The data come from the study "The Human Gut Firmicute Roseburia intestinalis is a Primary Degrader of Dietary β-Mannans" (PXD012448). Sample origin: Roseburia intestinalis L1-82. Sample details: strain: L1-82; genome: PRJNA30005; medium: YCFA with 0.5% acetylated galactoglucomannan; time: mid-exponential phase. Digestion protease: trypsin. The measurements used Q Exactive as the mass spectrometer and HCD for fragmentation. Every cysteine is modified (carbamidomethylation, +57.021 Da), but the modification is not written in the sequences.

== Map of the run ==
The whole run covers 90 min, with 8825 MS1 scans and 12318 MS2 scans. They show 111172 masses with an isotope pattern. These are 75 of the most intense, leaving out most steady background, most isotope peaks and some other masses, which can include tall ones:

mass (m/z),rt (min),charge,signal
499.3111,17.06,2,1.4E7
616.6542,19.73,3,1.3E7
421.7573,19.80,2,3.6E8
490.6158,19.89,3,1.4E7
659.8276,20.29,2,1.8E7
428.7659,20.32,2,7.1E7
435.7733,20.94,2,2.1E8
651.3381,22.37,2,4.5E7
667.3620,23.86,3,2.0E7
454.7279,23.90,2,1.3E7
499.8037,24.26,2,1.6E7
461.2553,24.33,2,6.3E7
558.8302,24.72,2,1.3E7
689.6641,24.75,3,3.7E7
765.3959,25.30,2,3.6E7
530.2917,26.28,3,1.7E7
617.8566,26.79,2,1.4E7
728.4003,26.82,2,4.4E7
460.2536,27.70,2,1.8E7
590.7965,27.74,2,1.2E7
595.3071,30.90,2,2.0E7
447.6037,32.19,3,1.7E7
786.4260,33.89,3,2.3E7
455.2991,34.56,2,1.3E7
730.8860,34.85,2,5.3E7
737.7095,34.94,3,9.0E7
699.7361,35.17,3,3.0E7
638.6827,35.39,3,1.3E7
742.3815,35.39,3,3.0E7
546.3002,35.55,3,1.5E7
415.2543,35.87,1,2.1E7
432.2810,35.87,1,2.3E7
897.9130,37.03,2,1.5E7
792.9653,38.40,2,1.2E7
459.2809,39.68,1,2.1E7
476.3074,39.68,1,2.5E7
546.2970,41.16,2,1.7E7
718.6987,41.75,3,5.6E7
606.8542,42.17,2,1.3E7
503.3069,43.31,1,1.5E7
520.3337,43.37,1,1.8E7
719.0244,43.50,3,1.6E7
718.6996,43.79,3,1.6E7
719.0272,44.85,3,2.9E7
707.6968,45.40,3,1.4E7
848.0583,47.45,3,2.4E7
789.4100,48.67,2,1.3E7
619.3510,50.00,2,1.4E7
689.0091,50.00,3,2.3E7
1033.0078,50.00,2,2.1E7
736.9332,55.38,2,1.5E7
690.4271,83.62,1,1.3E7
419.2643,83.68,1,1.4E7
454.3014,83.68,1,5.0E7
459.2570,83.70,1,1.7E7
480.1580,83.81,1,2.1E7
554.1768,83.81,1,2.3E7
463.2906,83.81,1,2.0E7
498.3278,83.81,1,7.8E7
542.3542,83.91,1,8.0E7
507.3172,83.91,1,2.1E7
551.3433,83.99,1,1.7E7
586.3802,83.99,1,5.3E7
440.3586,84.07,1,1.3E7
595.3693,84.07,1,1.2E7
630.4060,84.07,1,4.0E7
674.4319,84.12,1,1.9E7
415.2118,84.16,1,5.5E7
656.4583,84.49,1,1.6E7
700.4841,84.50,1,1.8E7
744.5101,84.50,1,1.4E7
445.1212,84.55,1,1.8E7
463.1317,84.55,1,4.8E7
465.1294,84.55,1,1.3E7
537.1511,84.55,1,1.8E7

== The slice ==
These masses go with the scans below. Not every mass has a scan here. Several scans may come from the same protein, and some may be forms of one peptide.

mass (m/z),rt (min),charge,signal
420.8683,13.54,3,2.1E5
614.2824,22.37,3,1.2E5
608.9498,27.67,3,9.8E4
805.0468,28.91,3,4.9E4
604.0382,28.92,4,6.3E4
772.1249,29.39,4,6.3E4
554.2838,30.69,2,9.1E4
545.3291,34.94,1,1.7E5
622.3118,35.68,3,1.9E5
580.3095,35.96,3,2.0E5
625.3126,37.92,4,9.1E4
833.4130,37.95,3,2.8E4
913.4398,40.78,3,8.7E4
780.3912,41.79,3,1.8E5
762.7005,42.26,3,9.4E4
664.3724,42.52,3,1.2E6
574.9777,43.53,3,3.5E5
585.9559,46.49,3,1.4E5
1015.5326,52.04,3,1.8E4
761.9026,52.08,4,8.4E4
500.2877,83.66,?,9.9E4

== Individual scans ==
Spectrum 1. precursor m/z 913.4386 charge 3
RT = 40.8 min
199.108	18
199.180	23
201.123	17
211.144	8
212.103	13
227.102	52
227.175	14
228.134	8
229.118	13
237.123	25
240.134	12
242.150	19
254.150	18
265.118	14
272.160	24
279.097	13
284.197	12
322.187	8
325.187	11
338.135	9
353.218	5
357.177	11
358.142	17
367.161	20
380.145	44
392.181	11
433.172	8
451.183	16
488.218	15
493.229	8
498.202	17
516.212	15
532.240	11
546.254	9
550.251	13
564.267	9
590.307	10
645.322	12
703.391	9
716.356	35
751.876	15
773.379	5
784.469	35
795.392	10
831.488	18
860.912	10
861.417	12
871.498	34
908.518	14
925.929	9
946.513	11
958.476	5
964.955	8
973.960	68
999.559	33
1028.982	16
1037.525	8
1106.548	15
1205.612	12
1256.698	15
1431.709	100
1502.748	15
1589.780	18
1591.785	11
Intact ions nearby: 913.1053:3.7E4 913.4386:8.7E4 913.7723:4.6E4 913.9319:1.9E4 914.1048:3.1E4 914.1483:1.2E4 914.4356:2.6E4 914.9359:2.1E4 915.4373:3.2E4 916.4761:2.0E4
Call: VATYDLQPEMSAPEVCDKLCAAIR at M+1
Certainty: probable, 95%
Source protein: 2,3-bisphosphoglycerate-independent phosphoglycerate mutase (gpmI, C7GDM9)
Labelled peaks:
590.307,y5
703.391,y6
831.488,y7
946.513,y8
1106.548,y9
1205.612,y10
1431.709,y12
716.356,y12 2+
1502.748,y13
751.876,y13 2+
1589.780,y14
795.392,y14 2+
860.912,y15 2+
973.960,y17 2+
272.160,b3
550.251,b5
964.955,y17-H2O 2+
1028.982,y18-H2O 2+
254.150,b3-H2O
532.240,b5-H2O
645.322,b6-H2O
773.379,b7-H2O
199.108,int PE-CO
201.123,int DL-CO
227.102,int PE
229.118,int DL
237.123,int TY-CO
242.150,int LQ
265.118,int TY
279.097,int YD
357.177,int DLQ
358.142,int PEM
380.145,int TYD
392.181,int YDL
451.183,int ATYD
493.229,int TYDL
516.212,int PEMSA
861.417,y15 2+ isotope

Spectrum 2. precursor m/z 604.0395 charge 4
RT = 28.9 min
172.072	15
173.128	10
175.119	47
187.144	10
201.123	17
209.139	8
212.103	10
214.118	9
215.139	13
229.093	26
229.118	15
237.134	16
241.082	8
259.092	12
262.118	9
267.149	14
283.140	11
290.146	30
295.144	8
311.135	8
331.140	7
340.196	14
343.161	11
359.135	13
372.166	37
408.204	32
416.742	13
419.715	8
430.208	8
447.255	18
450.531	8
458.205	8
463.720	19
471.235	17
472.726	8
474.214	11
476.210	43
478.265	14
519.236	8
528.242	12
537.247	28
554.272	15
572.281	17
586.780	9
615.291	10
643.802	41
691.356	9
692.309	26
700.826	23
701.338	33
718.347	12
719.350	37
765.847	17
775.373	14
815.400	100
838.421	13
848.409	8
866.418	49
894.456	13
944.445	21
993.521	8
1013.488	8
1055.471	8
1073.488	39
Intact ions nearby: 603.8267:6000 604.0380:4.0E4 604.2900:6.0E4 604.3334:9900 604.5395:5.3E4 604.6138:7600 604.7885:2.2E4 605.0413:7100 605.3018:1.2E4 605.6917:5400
Call: YAHVTFFFNGGVEEPNKGEDR
Certainty: confident, 99%
Source protein: 2,3-bisphosphoglycerate-independent phosphoglycerate mutase (gpmI, C7GDM9)
Labelled peaks:
175.119,y1
290.146,y2
476.210,y4
718.347,y6
815.400,y7
408.204,y7 2+
944.445,y8
472.726,y8 2+
1073.488,y9
537.247,y9 2+
586.780,y10 2+
615.291,y11 2+
643.802,y12 2+
700.826,y13 2+
372.166,b3
471.235,b4
572.281,b5
719.350,b6
866.418,b7
1013.488,b8
463.720,y8-H2O 2+
1055.471,y9-H2O
528.242,y9-H2O 2+
692.309,y13-NH3 2+
765.847,y14-NH3 2+
554.272,b5-H2O
701.338,b6-H2O
691.356,a6
838.421,a7
172.072,int NG
173.128,int VT-CO
201.123,int VT
209.139,int HV-CO
212.103,int PN
214.118,int GGV
229.093,int NGG
229.118,int VE
237.134,int HV
241.082,int EE-H2O
259.092,int EE
262.118,int FN
267.149,int FF-CO
295.144,int FF
340.196,int PNK
343.161,int GGVE

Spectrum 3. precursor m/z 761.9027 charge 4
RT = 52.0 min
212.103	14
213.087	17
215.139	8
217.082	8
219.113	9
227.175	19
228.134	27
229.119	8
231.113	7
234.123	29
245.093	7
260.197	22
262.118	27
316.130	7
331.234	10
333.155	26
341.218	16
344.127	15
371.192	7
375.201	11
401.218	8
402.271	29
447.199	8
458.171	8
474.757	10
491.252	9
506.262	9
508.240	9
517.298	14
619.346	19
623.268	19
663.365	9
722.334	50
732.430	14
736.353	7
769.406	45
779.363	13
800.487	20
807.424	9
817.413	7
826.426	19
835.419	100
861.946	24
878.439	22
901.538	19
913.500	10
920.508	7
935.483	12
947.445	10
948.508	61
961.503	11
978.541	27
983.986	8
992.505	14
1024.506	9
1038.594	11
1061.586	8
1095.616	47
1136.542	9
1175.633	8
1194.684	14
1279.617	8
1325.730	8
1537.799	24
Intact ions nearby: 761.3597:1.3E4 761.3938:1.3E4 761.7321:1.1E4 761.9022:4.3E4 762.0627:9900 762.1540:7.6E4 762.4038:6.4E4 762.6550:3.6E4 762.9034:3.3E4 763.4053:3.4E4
Call: SEKYDVIIINFANPDMVGHTGILDAAIK
Certainty: confident, 99%
Source protein: 2,3-bisphosphoglycerate-independent phosphoglycerate mutase (gpmI, C7GDM9)
Labelled peaks:
260.197,y2
331.234,y3
402.271,y4
517.298,y5
800.487,y8
901.538,y9
1038.594,y10
1095.616,y11
1194.684,y12
1325.730,y13
663.365,y13 2+
1537.799,y15
769.406,y15 2+
826.426,y16 2+
861.946,y17 2+
935.483,y18 2+
992.505,y19 2+
217.082,b2
508.240,b4
623.268,b5
722.334,b6
835.419,b7
948.508,b8
474.757,b8 2+
1061.586,b9
1175.633,b10
983.986,y19-NH3 2+
817.413,b7-H2O
807.424,a7
920.508,a8
212.103,int NP
213.087,int PD
219.113,int FA
227.175,int II
228.134,int IN
229.119,int LD
234.123,int NF-CO
262.118,int NF
333.155,int NFA
341.218,int IIN
344.127,int PDM
371.192,int LDAA
375.201,int INF
447.199,int NFAN
458.171,int NPDM
491.252,int YDVI
506.262,int KYDV

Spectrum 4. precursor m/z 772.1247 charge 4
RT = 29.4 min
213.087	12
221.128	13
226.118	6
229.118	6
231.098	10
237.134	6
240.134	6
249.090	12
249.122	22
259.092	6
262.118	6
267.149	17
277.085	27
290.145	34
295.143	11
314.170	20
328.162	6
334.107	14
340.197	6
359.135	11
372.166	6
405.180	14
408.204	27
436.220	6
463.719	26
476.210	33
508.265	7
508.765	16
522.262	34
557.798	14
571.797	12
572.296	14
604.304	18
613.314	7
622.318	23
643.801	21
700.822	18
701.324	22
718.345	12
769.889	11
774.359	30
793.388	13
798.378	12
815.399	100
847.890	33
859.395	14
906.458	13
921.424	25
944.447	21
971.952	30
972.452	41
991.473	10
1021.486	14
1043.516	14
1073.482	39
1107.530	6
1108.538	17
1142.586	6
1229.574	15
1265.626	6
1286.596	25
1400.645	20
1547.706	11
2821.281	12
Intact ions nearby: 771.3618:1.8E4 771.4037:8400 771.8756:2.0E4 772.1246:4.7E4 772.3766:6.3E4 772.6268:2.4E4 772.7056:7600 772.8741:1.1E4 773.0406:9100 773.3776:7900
Call: IAETEKYAHVTFFFNGGVEEPNKGEDR at M+1
Certainty: confident, 99%
Source protein: 2,3-bisphosphoglycerate-independent phosphoglycerate mutase (gpmI, C7GDM9)
Labelled peaks:
290.145,y2
476.210,y4
604.304,y5
718.345,y6
815.399,y7
408.204,y7 2+
944.447,y8
1073.482,y9
1229.574,y11
1286.596,y12
643.801,y12 2+
1400.645,y13
700.822,y13 2+
1547.706,y14
774.359,y14 2+
847.890,y15 2+
921.424,y16 2+
971.952,y17 2+
1021.486,y18 2+
314.170,b3
906.458,b8
1043.516,b9
522.262,b9 2+
1142.586,b10
571.797,b10 2+
622.318,b11 2+
701.324,y6-NH3
798.378,y7-NH3
463.719,y8-H2O 2+
613.314,b11-H2O 2+
213.087,int ET-H2O
221.128,int TF-CO
229.118,int VE
231.098,int ET
237.134,int HV
249.122,int TF
259.092,int EE
262.118,int FN
267.149,int FF-CO
295.143,int FF
328.162,int NGGV
340.197,int PNK
372.166,int YAH
572.296,b10 2+ isotope
972.452,y17 2+ isotope

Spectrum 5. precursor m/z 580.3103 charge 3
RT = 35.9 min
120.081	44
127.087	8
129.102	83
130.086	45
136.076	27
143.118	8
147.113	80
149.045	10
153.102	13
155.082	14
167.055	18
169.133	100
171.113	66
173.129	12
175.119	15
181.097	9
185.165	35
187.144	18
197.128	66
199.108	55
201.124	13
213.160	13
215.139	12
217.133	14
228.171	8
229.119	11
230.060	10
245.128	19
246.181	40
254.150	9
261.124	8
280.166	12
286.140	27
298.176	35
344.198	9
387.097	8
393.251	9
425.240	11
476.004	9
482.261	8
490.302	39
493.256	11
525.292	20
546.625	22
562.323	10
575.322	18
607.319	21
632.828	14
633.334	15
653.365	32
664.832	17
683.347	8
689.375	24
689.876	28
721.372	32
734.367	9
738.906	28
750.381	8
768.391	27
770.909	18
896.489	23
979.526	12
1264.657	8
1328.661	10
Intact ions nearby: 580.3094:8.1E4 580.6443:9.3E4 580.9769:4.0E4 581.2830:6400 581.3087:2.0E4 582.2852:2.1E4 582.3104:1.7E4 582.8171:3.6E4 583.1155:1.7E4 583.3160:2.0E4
Call: TPVIDGLM(ox)KDYPFVK
Certainty: confident, 99%
Source protein: 2,3-bisphosphoglycerate-independent phosphoglycerate mutase (gpmI, C7GDM9)
Labelled peaks:
147.113,y1
246.181,y2
393.251,y3
197.128,y3 2+
490.302,y4
653.365,y5
768.391,y6
896.489,y7
607.319,y10 2+
1328.661,y11
664.832,y11 2+
721.372,y12 2+
770.909,y13 2+
546.625,y14 3+
199.108,b2
298.176,b3
129.102,y1-H2O
130.086,y1-NH3
228.171,y2-H2O
750.381,y6-H2O
979.526,y8-CH4SO
575.322,y10-CH4SO 2+
1264.657,y11-CH4SO
632.828,y11-CH4SO 2+
689.375,y12-CH4SO 2+
738.906,y13-CH4SO 2+
181.097,b2-H2O
280.166,b3-H2O
171.113,a2
185.165,int VI-CO
201.124,int ID-CO
213.160,int VI
217.133,int PF-CO
229.119,int ID
245.128,int PF
261.124,int LM(ox)
286.140,int IDG
344.198,int PFV
425.240,int PVID
482.261,int PVIDG
120.081,imm(F)
136.076,imm(Y)
633.334,y11-CH4SO 2+ isotope
689.876,y12-CH4SO 2+ isotope

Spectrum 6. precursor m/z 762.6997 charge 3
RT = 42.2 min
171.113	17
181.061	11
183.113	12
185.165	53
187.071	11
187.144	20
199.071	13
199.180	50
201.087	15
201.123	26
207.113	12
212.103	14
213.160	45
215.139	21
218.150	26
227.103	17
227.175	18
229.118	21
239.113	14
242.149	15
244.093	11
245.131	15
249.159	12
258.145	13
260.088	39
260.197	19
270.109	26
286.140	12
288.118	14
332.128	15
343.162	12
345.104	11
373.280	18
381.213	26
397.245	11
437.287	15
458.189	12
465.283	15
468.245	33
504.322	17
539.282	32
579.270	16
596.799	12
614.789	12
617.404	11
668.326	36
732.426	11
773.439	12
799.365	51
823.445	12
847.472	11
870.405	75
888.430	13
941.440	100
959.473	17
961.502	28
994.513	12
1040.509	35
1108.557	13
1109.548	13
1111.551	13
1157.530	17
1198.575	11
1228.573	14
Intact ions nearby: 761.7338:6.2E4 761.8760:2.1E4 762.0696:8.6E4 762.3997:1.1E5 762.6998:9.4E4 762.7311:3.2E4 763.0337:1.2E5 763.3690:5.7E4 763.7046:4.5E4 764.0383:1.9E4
Call: VLTTGEGETAESAVAAMEASYAK
Certainty: confident, 99%
Source protein: 2,3-bisphosphoglycerate-independent phosphoglycerate mutase (gpmI, C7GDM9)
Labelled peaks:
218.150,y2
381.213,y3
468.245,y4
539.282,y5
668.326,y6
799.365,y7
870.405,y8
941.440,y9
1040.509,y10
1111.551,y11
1198.575,y12
213.160,b2
888.430,b9
959.473,b10
201.123,y2-NH3
397.245,b4-H2O
1157.530,b12-H2O
1228.573,b13-H2O
185.165,a2
171.113,int AV
187.071,int GE
187.144,int LT-CO
201.087,int AE
215.139,int LT
242.149,int AVA
244.093,int GEG
258.145,int SAV
270.109,int TGE-H2O
288.118,int TGE
332.128,int AME

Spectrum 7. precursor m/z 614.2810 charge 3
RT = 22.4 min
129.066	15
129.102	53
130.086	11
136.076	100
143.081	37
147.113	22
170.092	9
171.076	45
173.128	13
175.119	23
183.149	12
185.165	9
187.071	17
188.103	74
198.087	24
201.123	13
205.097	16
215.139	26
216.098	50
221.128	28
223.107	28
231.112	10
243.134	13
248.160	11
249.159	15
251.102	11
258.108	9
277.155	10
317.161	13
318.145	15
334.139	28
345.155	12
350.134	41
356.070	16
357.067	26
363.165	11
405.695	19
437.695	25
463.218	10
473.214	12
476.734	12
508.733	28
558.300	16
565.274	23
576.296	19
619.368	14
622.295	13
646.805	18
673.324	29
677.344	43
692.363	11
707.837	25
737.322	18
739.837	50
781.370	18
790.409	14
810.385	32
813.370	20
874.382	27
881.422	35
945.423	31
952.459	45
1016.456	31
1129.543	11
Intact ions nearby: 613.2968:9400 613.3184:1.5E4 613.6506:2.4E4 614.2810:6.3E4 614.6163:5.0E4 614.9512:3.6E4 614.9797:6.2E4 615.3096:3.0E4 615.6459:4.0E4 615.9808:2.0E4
Call: NTFGEYLAAHDM(ox)TQAR
Certainty: confident, 99%
Source protein: 2,3-bisphosphoglycerate-independent phosphoglycerate mutase (gpmI, C7GDM9)
Labelled peaks:
175.119,y1
622.295,y5
737.322,y6
874.382,y7
437.695,y7 2+
945.423,y8
473.214,y8 2+
1016.456,y9
508.733,y9 2+
1129.543,y10
565.274,y10 2+
646.805,y11 2+
739.837,y13 2+
813.370,y14 2+
216.098,b2
363.165,b3
558.300,y5-CH4SO
673.324,y6-CH4SO
810.385,y7-CH4SO
405.695,y7-CH4SO 2+
881.422,y8-CH4SO
952.459,y9-CH4SO
476.734,y9-CH4SO 2+
707.837,y13-CH4SO 2+
781.370,y14-CH4SO 2+
198.087,b2-H2O
345.155,b3-H2O
188.103,a2
334.139,int FGE
350.134,int GEY
463.218,int GEYL
136.076,imm(Y)

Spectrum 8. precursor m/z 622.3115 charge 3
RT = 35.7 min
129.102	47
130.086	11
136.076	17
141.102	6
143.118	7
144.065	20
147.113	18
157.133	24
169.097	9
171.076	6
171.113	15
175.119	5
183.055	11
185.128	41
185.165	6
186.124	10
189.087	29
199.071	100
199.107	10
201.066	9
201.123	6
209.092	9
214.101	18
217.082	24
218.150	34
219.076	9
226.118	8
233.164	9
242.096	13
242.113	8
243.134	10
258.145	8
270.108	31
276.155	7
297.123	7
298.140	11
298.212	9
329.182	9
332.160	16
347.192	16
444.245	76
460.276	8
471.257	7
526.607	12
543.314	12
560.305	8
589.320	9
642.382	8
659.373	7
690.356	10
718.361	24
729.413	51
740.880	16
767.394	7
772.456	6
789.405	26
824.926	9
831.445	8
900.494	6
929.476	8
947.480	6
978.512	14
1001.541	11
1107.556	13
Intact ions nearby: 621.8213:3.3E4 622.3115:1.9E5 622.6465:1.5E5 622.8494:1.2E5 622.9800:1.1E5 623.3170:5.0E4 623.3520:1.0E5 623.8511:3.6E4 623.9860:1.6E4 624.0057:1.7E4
Call: DTAPTSGKEFIEELEAK
Certainty: confident, 99%
Source protein: 2,3-bisphosphoglycerate-independent phosphoglycerate mutase (gpmI, C7GDM9)
Labelled peaks:
147.113,y1
218.150,y2
347.192,y3
460.276,y4
589.320,y5
718.361,y6
831.445,y7
978.512,y8
1107.556,y9
690.356,y12 2+
740.880,y13 2+
789.405,y14 2+
526.607,y14 3+
824.926,y15 2+
217.082,b2
129.102,y1-H2O
130.086,y1-NH3
201.123,y2-NH3
329.182,y3-H2O
199.071,b2-H2O
270.108,b3-H2O
189.087,a2
141.102,int AP-CO
169.097,int AP
171.113,int PT-CO
186.124,int GK
199.107,int PT
243.134,int IE
258.145,int KE
471.257,int PTSGK

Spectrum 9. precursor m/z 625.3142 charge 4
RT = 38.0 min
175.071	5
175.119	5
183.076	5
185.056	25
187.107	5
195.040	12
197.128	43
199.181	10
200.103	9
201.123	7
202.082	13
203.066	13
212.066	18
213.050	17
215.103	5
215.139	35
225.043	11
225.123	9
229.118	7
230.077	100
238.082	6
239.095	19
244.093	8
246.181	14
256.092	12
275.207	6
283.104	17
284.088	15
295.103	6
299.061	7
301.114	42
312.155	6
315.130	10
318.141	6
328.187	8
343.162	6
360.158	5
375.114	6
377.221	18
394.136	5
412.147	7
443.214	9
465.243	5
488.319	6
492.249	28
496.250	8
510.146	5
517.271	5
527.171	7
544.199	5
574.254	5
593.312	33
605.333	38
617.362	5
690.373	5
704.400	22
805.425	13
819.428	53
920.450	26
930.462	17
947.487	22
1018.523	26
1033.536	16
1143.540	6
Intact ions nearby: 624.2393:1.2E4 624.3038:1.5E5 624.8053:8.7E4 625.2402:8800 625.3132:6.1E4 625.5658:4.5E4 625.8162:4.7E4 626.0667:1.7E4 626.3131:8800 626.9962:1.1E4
Call: EISDGDFFKNQALLDGMENVKK
Certainty: probable, 90%
Source protein: 2,3-bisphosphoglycerate-independent phosphoglycerate mutase (gpmI, C7GDM9)
Labelled peaks:
275.207,y2
488.319,y4
617.362,y5
805.425,y7
920.450,y8
1033.536,y9
517.271,y9 2+
1018.523,y18-H2O 2+
225.123,b2-H2O
312.155,b3-H2O
215.139,a2
Apparently also in the isolation window: DNAQDVLDMVK (2+, m/z 624.30): b2 230.077, y2 246.181, b3 301.114, y3 377.221, y4 492.249, b5 544.199, y5 605.333, y6 704.400, y7 819.428, y8 947.487

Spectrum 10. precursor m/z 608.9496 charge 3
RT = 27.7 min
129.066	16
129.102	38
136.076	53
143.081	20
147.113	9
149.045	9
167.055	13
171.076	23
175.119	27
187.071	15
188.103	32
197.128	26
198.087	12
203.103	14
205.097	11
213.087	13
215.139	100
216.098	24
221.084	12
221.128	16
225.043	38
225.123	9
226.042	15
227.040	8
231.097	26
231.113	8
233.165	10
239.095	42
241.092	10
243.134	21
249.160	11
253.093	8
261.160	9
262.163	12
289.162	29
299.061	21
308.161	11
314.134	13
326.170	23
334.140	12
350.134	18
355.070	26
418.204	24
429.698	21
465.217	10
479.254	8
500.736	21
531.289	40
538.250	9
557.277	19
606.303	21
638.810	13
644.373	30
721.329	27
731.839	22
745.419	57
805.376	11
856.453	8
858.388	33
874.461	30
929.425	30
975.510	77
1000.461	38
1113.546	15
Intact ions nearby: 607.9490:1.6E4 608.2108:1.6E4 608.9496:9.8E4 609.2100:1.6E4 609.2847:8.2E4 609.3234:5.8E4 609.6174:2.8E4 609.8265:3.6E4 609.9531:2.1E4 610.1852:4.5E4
Relative to scan 7, the neutral mass is about 15.99 Da lighter. Recurring here: that scan's b2 and y1. Moved by the same mass, divided by the ion's charge: scan 7's y5 to 606.303, y6 to 721.329, y7 to 858.388, y7 2+ to 429.698, y8 to 929.425.
Call: NTFGEYLAAHDMTQAR
Certainty: confident, 99%
Source protein: 2,3-bisphosphoglycerate-independent phosphoglycerate mutase (gpmI, C7GDM9)
Labelled peaks:
175.119,y1
606.303,y5
721.329,y6
858.388,y7
429.698,y7 2+
929.425,y8
465.217,y8 2+
1000.461,y9
500.736,y9 2+
1113.546,y10
557.277,y10 2+
638.810,y11 2+
731.839,y13 2+
805.376,y14 2+
216.098,b2
198.087,b2-H2O
188.103,a2
334.140,int FGE
350.134,int GEY
136.076,imm(Y)

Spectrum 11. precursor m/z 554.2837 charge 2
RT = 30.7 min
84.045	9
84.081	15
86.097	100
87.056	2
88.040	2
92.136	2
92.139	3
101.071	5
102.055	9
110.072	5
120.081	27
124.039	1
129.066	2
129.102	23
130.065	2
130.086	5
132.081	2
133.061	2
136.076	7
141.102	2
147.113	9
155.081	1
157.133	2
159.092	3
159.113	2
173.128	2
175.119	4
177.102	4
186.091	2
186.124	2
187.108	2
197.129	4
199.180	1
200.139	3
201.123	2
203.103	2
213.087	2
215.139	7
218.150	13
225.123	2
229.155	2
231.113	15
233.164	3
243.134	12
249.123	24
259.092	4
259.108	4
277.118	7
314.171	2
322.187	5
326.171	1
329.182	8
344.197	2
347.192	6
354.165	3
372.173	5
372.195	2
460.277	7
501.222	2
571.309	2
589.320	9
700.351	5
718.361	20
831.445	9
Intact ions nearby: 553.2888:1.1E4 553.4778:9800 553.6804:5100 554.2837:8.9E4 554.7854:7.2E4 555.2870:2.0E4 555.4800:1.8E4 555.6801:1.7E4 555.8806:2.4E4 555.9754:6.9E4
Against scan 8, the neutral mass is about 757.36 Da lighter. Shared peaks include that scan's y1, y2, y3, y4, y5, y6 and y7.
Call: EFIEELEAK
Certainty: confident, 99%
Source protein: 2,3-bisphosphoglycerate-independent phosphoglycerate mutase (gpmI, C7GDM9)
Labelled peaks:
147.113,y1
218.150,y2
347.192,y3
460.277,y4
589.320,y5
718.361,y6
831.445,y7
277.118,b2
129.102,y1-H2O
130.086,y1-NH3
200.139,y2-H2O
201.123,y2-NH3
329.182,y3-H2O
571.309,y5-H2O
700.351,y6-H2O
259.108,b2-H2O
372.195,b3-H2O
102.055,a1
249.123,a2
215.139,int IE-CO
225.123,int IE-H2O
243.134,int IE
259.092,int EE
314.171,int LEA
501.222,int EELE
84.045,imm(E-H2O)
84.081,imm(K-NH3)
86.097,imm(L/I)
120.081,imm(F)

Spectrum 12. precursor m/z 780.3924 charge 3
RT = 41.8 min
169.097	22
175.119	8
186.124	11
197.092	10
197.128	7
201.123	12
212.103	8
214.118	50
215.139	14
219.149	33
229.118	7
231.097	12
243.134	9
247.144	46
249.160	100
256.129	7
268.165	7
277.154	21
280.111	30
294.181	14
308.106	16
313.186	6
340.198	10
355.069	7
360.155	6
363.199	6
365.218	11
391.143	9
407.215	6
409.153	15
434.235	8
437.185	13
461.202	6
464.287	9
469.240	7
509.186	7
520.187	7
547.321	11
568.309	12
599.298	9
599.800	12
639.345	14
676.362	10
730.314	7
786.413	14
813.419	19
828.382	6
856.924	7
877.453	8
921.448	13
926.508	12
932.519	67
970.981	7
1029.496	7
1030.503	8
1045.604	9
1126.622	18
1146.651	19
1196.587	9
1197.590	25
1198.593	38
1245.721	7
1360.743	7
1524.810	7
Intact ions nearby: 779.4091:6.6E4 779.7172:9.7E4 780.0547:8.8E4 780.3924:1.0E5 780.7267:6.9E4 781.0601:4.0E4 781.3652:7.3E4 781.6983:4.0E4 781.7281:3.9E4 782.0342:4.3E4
Call: YICFTEYDVTIPNKEVAFK at M+2
Certainty: confident, 99%
Source protein: 2,3-bisphosphoglycerate-independent phosphoglycerate mutase (gpmI, C7GDM9)
Labelled peaks:
294.181,y2
365.218,y3
464.287,y4
932.519,y8
1045.604,y9
1146.651,y10
1245.721,y11
1360.743,y12
877.453,y15 2+
277.154,b2
437.185,b3
249.160,a2
340.198,int PNK
391.143,int CFT-H2O
409.153,int CFT
469.240,int PNKE
509.186,int TEYD
568.309,int PNKEV
639.345,int PNKEVA

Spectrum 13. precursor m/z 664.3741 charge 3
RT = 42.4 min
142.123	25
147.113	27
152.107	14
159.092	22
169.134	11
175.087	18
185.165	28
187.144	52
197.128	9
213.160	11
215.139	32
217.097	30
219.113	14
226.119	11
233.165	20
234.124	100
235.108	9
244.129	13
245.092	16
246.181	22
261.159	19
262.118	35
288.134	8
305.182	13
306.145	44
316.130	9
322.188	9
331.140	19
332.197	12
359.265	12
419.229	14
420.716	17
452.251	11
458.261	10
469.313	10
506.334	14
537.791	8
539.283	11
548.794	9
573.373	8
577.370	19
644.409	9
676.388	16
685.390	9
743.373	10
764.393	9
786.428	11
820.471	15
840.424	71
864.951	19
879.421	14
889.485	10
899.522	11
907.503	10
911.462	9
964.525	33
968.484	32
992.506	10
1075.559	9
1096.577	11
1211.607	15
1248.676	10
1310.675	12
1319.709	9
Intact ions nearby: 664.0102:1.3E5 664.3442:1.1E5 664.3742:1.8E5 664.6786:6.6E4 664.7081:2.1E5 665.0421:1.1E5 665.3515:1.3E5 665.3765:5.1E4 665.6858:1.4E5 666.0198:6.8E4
Call: SKKPTVLMILDGFGLNEK at M+1
Certainty: possible, 60%
Could also be: something unlisted (possible, 40%)
Source protein: 2,3-bisphosphoglycerate-independent phosphoglycerate mutase (gpmI, C7GDM9), if the peptide is right
Labelled peaks:
147.113,y1
764.393,y7
879.421,y8
992.506,y9

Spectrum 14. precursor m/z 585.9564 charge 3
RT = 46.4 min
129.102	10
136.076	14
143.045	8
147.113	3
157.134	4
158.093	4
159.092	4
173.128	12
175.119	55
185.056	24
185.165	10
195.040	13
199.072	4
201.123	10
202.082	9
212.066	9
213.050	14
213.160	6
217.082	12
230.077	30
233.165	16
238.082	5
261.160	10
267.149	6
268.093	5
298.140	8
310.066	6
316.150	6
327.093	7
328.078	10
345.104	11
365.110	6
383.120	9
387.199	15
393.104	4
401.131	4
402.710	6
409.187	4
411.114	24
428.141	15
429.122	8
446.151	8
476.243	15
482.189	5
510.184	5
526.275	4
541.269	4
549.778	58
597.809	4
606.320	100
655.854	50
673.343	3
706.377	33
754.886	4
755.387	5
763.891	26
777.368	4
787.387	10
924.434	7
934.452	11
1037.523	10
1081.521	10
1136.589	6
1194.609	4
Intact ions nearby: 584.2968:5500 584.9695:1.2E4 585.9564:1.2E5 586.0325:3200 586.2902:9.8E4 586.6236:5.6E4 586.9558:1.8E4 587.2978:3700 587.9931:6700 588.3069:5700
Call: DNDTVIFFNFRPDR
Certainty: confident, 99%
Source protein: 2,3-bisphosphoglycerate-independent phosphoglycerate mutase (gpmI, C7GDM9)
Labelled peaks:
175.119,y1
387.199,y3
402.710,y6 2+
476.243,y7 2+
549.778,y8 2+
606.320,y9 2+
655.854,y10 2+
706.377,y11 2+
763.891,y12 2+
230.077,b2
345.104,b3
446.151,b4
158.093,y1-NH3
526.275,y4-NH3
673.343,y5-NH3
787.387,y6-NH3
934.452,y7-NH3
1081.521,y8-NH3
541.269,y8-NH3 2+
1194.609,y9-NH3
597.809,y9-NH3 2+
754.886,y12-H2O 2+
212.066,b2-H2O
213.050,b2-NH3
327.093,b3-H2O
328.078,b3-NH3
428.141,b4-H2O
429.122,b4-NH3
202.082,a2
173.128,int TV-CO
185.165,int VI-CO
199.072,int DT-H2O
201.123,int TV
213.160,int VI
217.082,int DT
233.165,int IF-CO
261.160,int IF
298.140,int DTV-H2O
316.150,int DTV
409.187,int FFN
755.387,y12-H2O 2+ isotope

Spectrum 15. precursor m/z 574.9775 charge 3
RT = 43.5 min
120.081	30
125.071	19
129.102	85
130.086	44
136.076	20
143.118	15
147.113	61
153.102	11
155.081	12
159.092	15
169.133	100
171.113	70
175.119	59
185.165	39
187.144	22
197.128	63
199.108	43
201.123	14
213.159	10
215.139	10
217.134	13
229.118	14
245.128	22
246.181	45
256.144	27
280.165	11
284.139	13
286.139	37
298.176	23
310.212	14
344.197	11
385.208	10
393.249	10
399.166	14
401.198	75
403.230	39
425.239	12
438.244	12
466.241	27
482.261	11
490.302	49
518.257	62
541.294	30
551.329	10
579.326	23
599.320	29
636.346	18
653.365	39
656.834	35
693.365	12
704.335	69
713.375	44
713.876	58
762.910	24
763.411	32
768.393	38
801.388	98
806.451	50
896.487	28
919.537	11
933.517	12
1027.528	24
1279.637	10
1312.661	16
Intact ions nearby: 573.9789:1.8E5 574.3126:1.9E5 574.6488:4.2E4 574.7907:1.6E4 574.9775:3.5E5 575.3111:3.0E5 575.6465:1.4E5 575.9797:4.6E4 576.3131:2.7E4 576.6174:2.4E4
Relative to scan 5, this peptide measures about 16.00 Da lighter. Shared peaks include scan 5's y1, y2, y3, y3 2+, y4, y5, y6 and y7. Shifted by that mass, divided by the ion's charge: scan 5's y10 2+ to 599.320, y11 to 1312.661, y11 2+ to 656.834, y12 2+ to 713.375, y13 2+ to 762.910.
Call: TPVIDGLMKDYPFVK
Certainty: confident, 99%
Source protein: 2,3-bisphosphoglycerate-independent phosphoglycerate mutase (gpmI, C7GDM9)
Labelled peaks:
147.113,y1
246.181,y2
393.249,y3
197.128,y3 2+
490.302,y4
653.365,y5
768.393,y6
896.487,y7
1027.528,y8
599.320,y10 2+
1312.661,y11
656.834,y11 2+
713.375,y12 2+
762.910,y13 2+
541.294,y14 3+
199.108,b2
298.176,b3
129.102,y1-H2O
130.086,y1-NH3
280.165,b3-H2O
171.113,a2
286.139,int IDG
310.212,int PVI
344.197,int PFV
385.208,int VIDG
425.239,int PVID
482.261,int PVIDG
120.081,imm(F)
136.076,imm(Y)
713.876,y12 2+ isotope
763.411,y13 2+ isotope
Apparently also in the isolation window: LNTHIGIGIPWDLDR (3+, m/z 573.98): y1 175.119, y3 403.230, b4 466.241, y4 518.257, b5 579.326, b6 636.346, y5 704.335, y6 801.388, b8 806.451, b9 919.537

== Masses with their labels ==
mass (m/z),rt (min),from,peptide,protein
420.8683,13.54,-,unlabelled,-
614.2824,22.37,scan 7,NTFGEYLAAHDM(ox)TQAR,gpmI
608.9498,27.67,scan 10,NTFGEYLAAHDMTQAR,gpmI
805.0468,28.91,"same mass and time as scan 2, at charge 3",YAHVTFFFNGGVEEPNKGEDR,gpmI
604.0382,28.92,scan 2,YAHVTFFFNGGVEEPNKGEDR,gpmI
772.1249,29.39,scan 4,IAETEKYAHVTFFFNGGVEEPNKGEDR at M+1,gpmI
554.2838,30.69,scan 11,EFIEELEAK,gpmI
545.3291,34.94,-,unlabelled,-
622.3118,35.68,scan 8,DTAPTSGKEFIEELEAK,gpmI
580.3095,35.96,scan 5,TPVIDGLM(ox)KDYPFVK,gpmI
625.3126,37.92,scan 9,EISDGDFFKNQALLDGMENVKK,gpmI
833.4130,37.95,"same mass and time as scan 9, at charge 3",EISDGDFFKNQALLDGMENVKK,gpmI
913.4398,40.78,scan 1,VATYDLQPEMSAPEVCDKLCAAIR at M+1,gpmI
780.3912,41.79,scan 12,YICFTEYDVTIPNKEVAFK at M+2,gpmI
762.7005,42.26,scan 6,VLTTGEGETAESAVAAMEASYAK,gpmI
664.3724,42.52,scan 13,SKKPTVLMILDGFGLNEK at M+1 (uncertain),"gpmI, if the peptide is right"
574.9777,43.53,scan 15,TPVIDGLMKDYPFVK,gpmI
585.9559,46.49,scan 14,DNDTVIFFNFRPDR,gpmI
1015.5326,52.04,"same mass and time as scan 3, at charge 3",SEKYDVIIINFANPDMVGHTGILDAAIK,gpmI
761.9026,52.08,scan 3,SEKYDVIIINFANPDMVGHTGILDAAIK,gpmI
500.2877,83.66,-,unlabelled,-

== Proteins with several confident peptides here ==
- Scans 1, 2, 3, 4, 5, 6, 7, 8, 9, 10, 11, 12, 14 and 15: 12 peptides of 2,3-bisphosphoglycerate-independent phosphoglycerate mutase (gpmI, C7GDM9). These scans cover residues 30-44, 85-106, 154-170, 204-226, 250-263, 289-307, 313-355 and 363-414 of its 513 residues. Scan 13 may belong here too.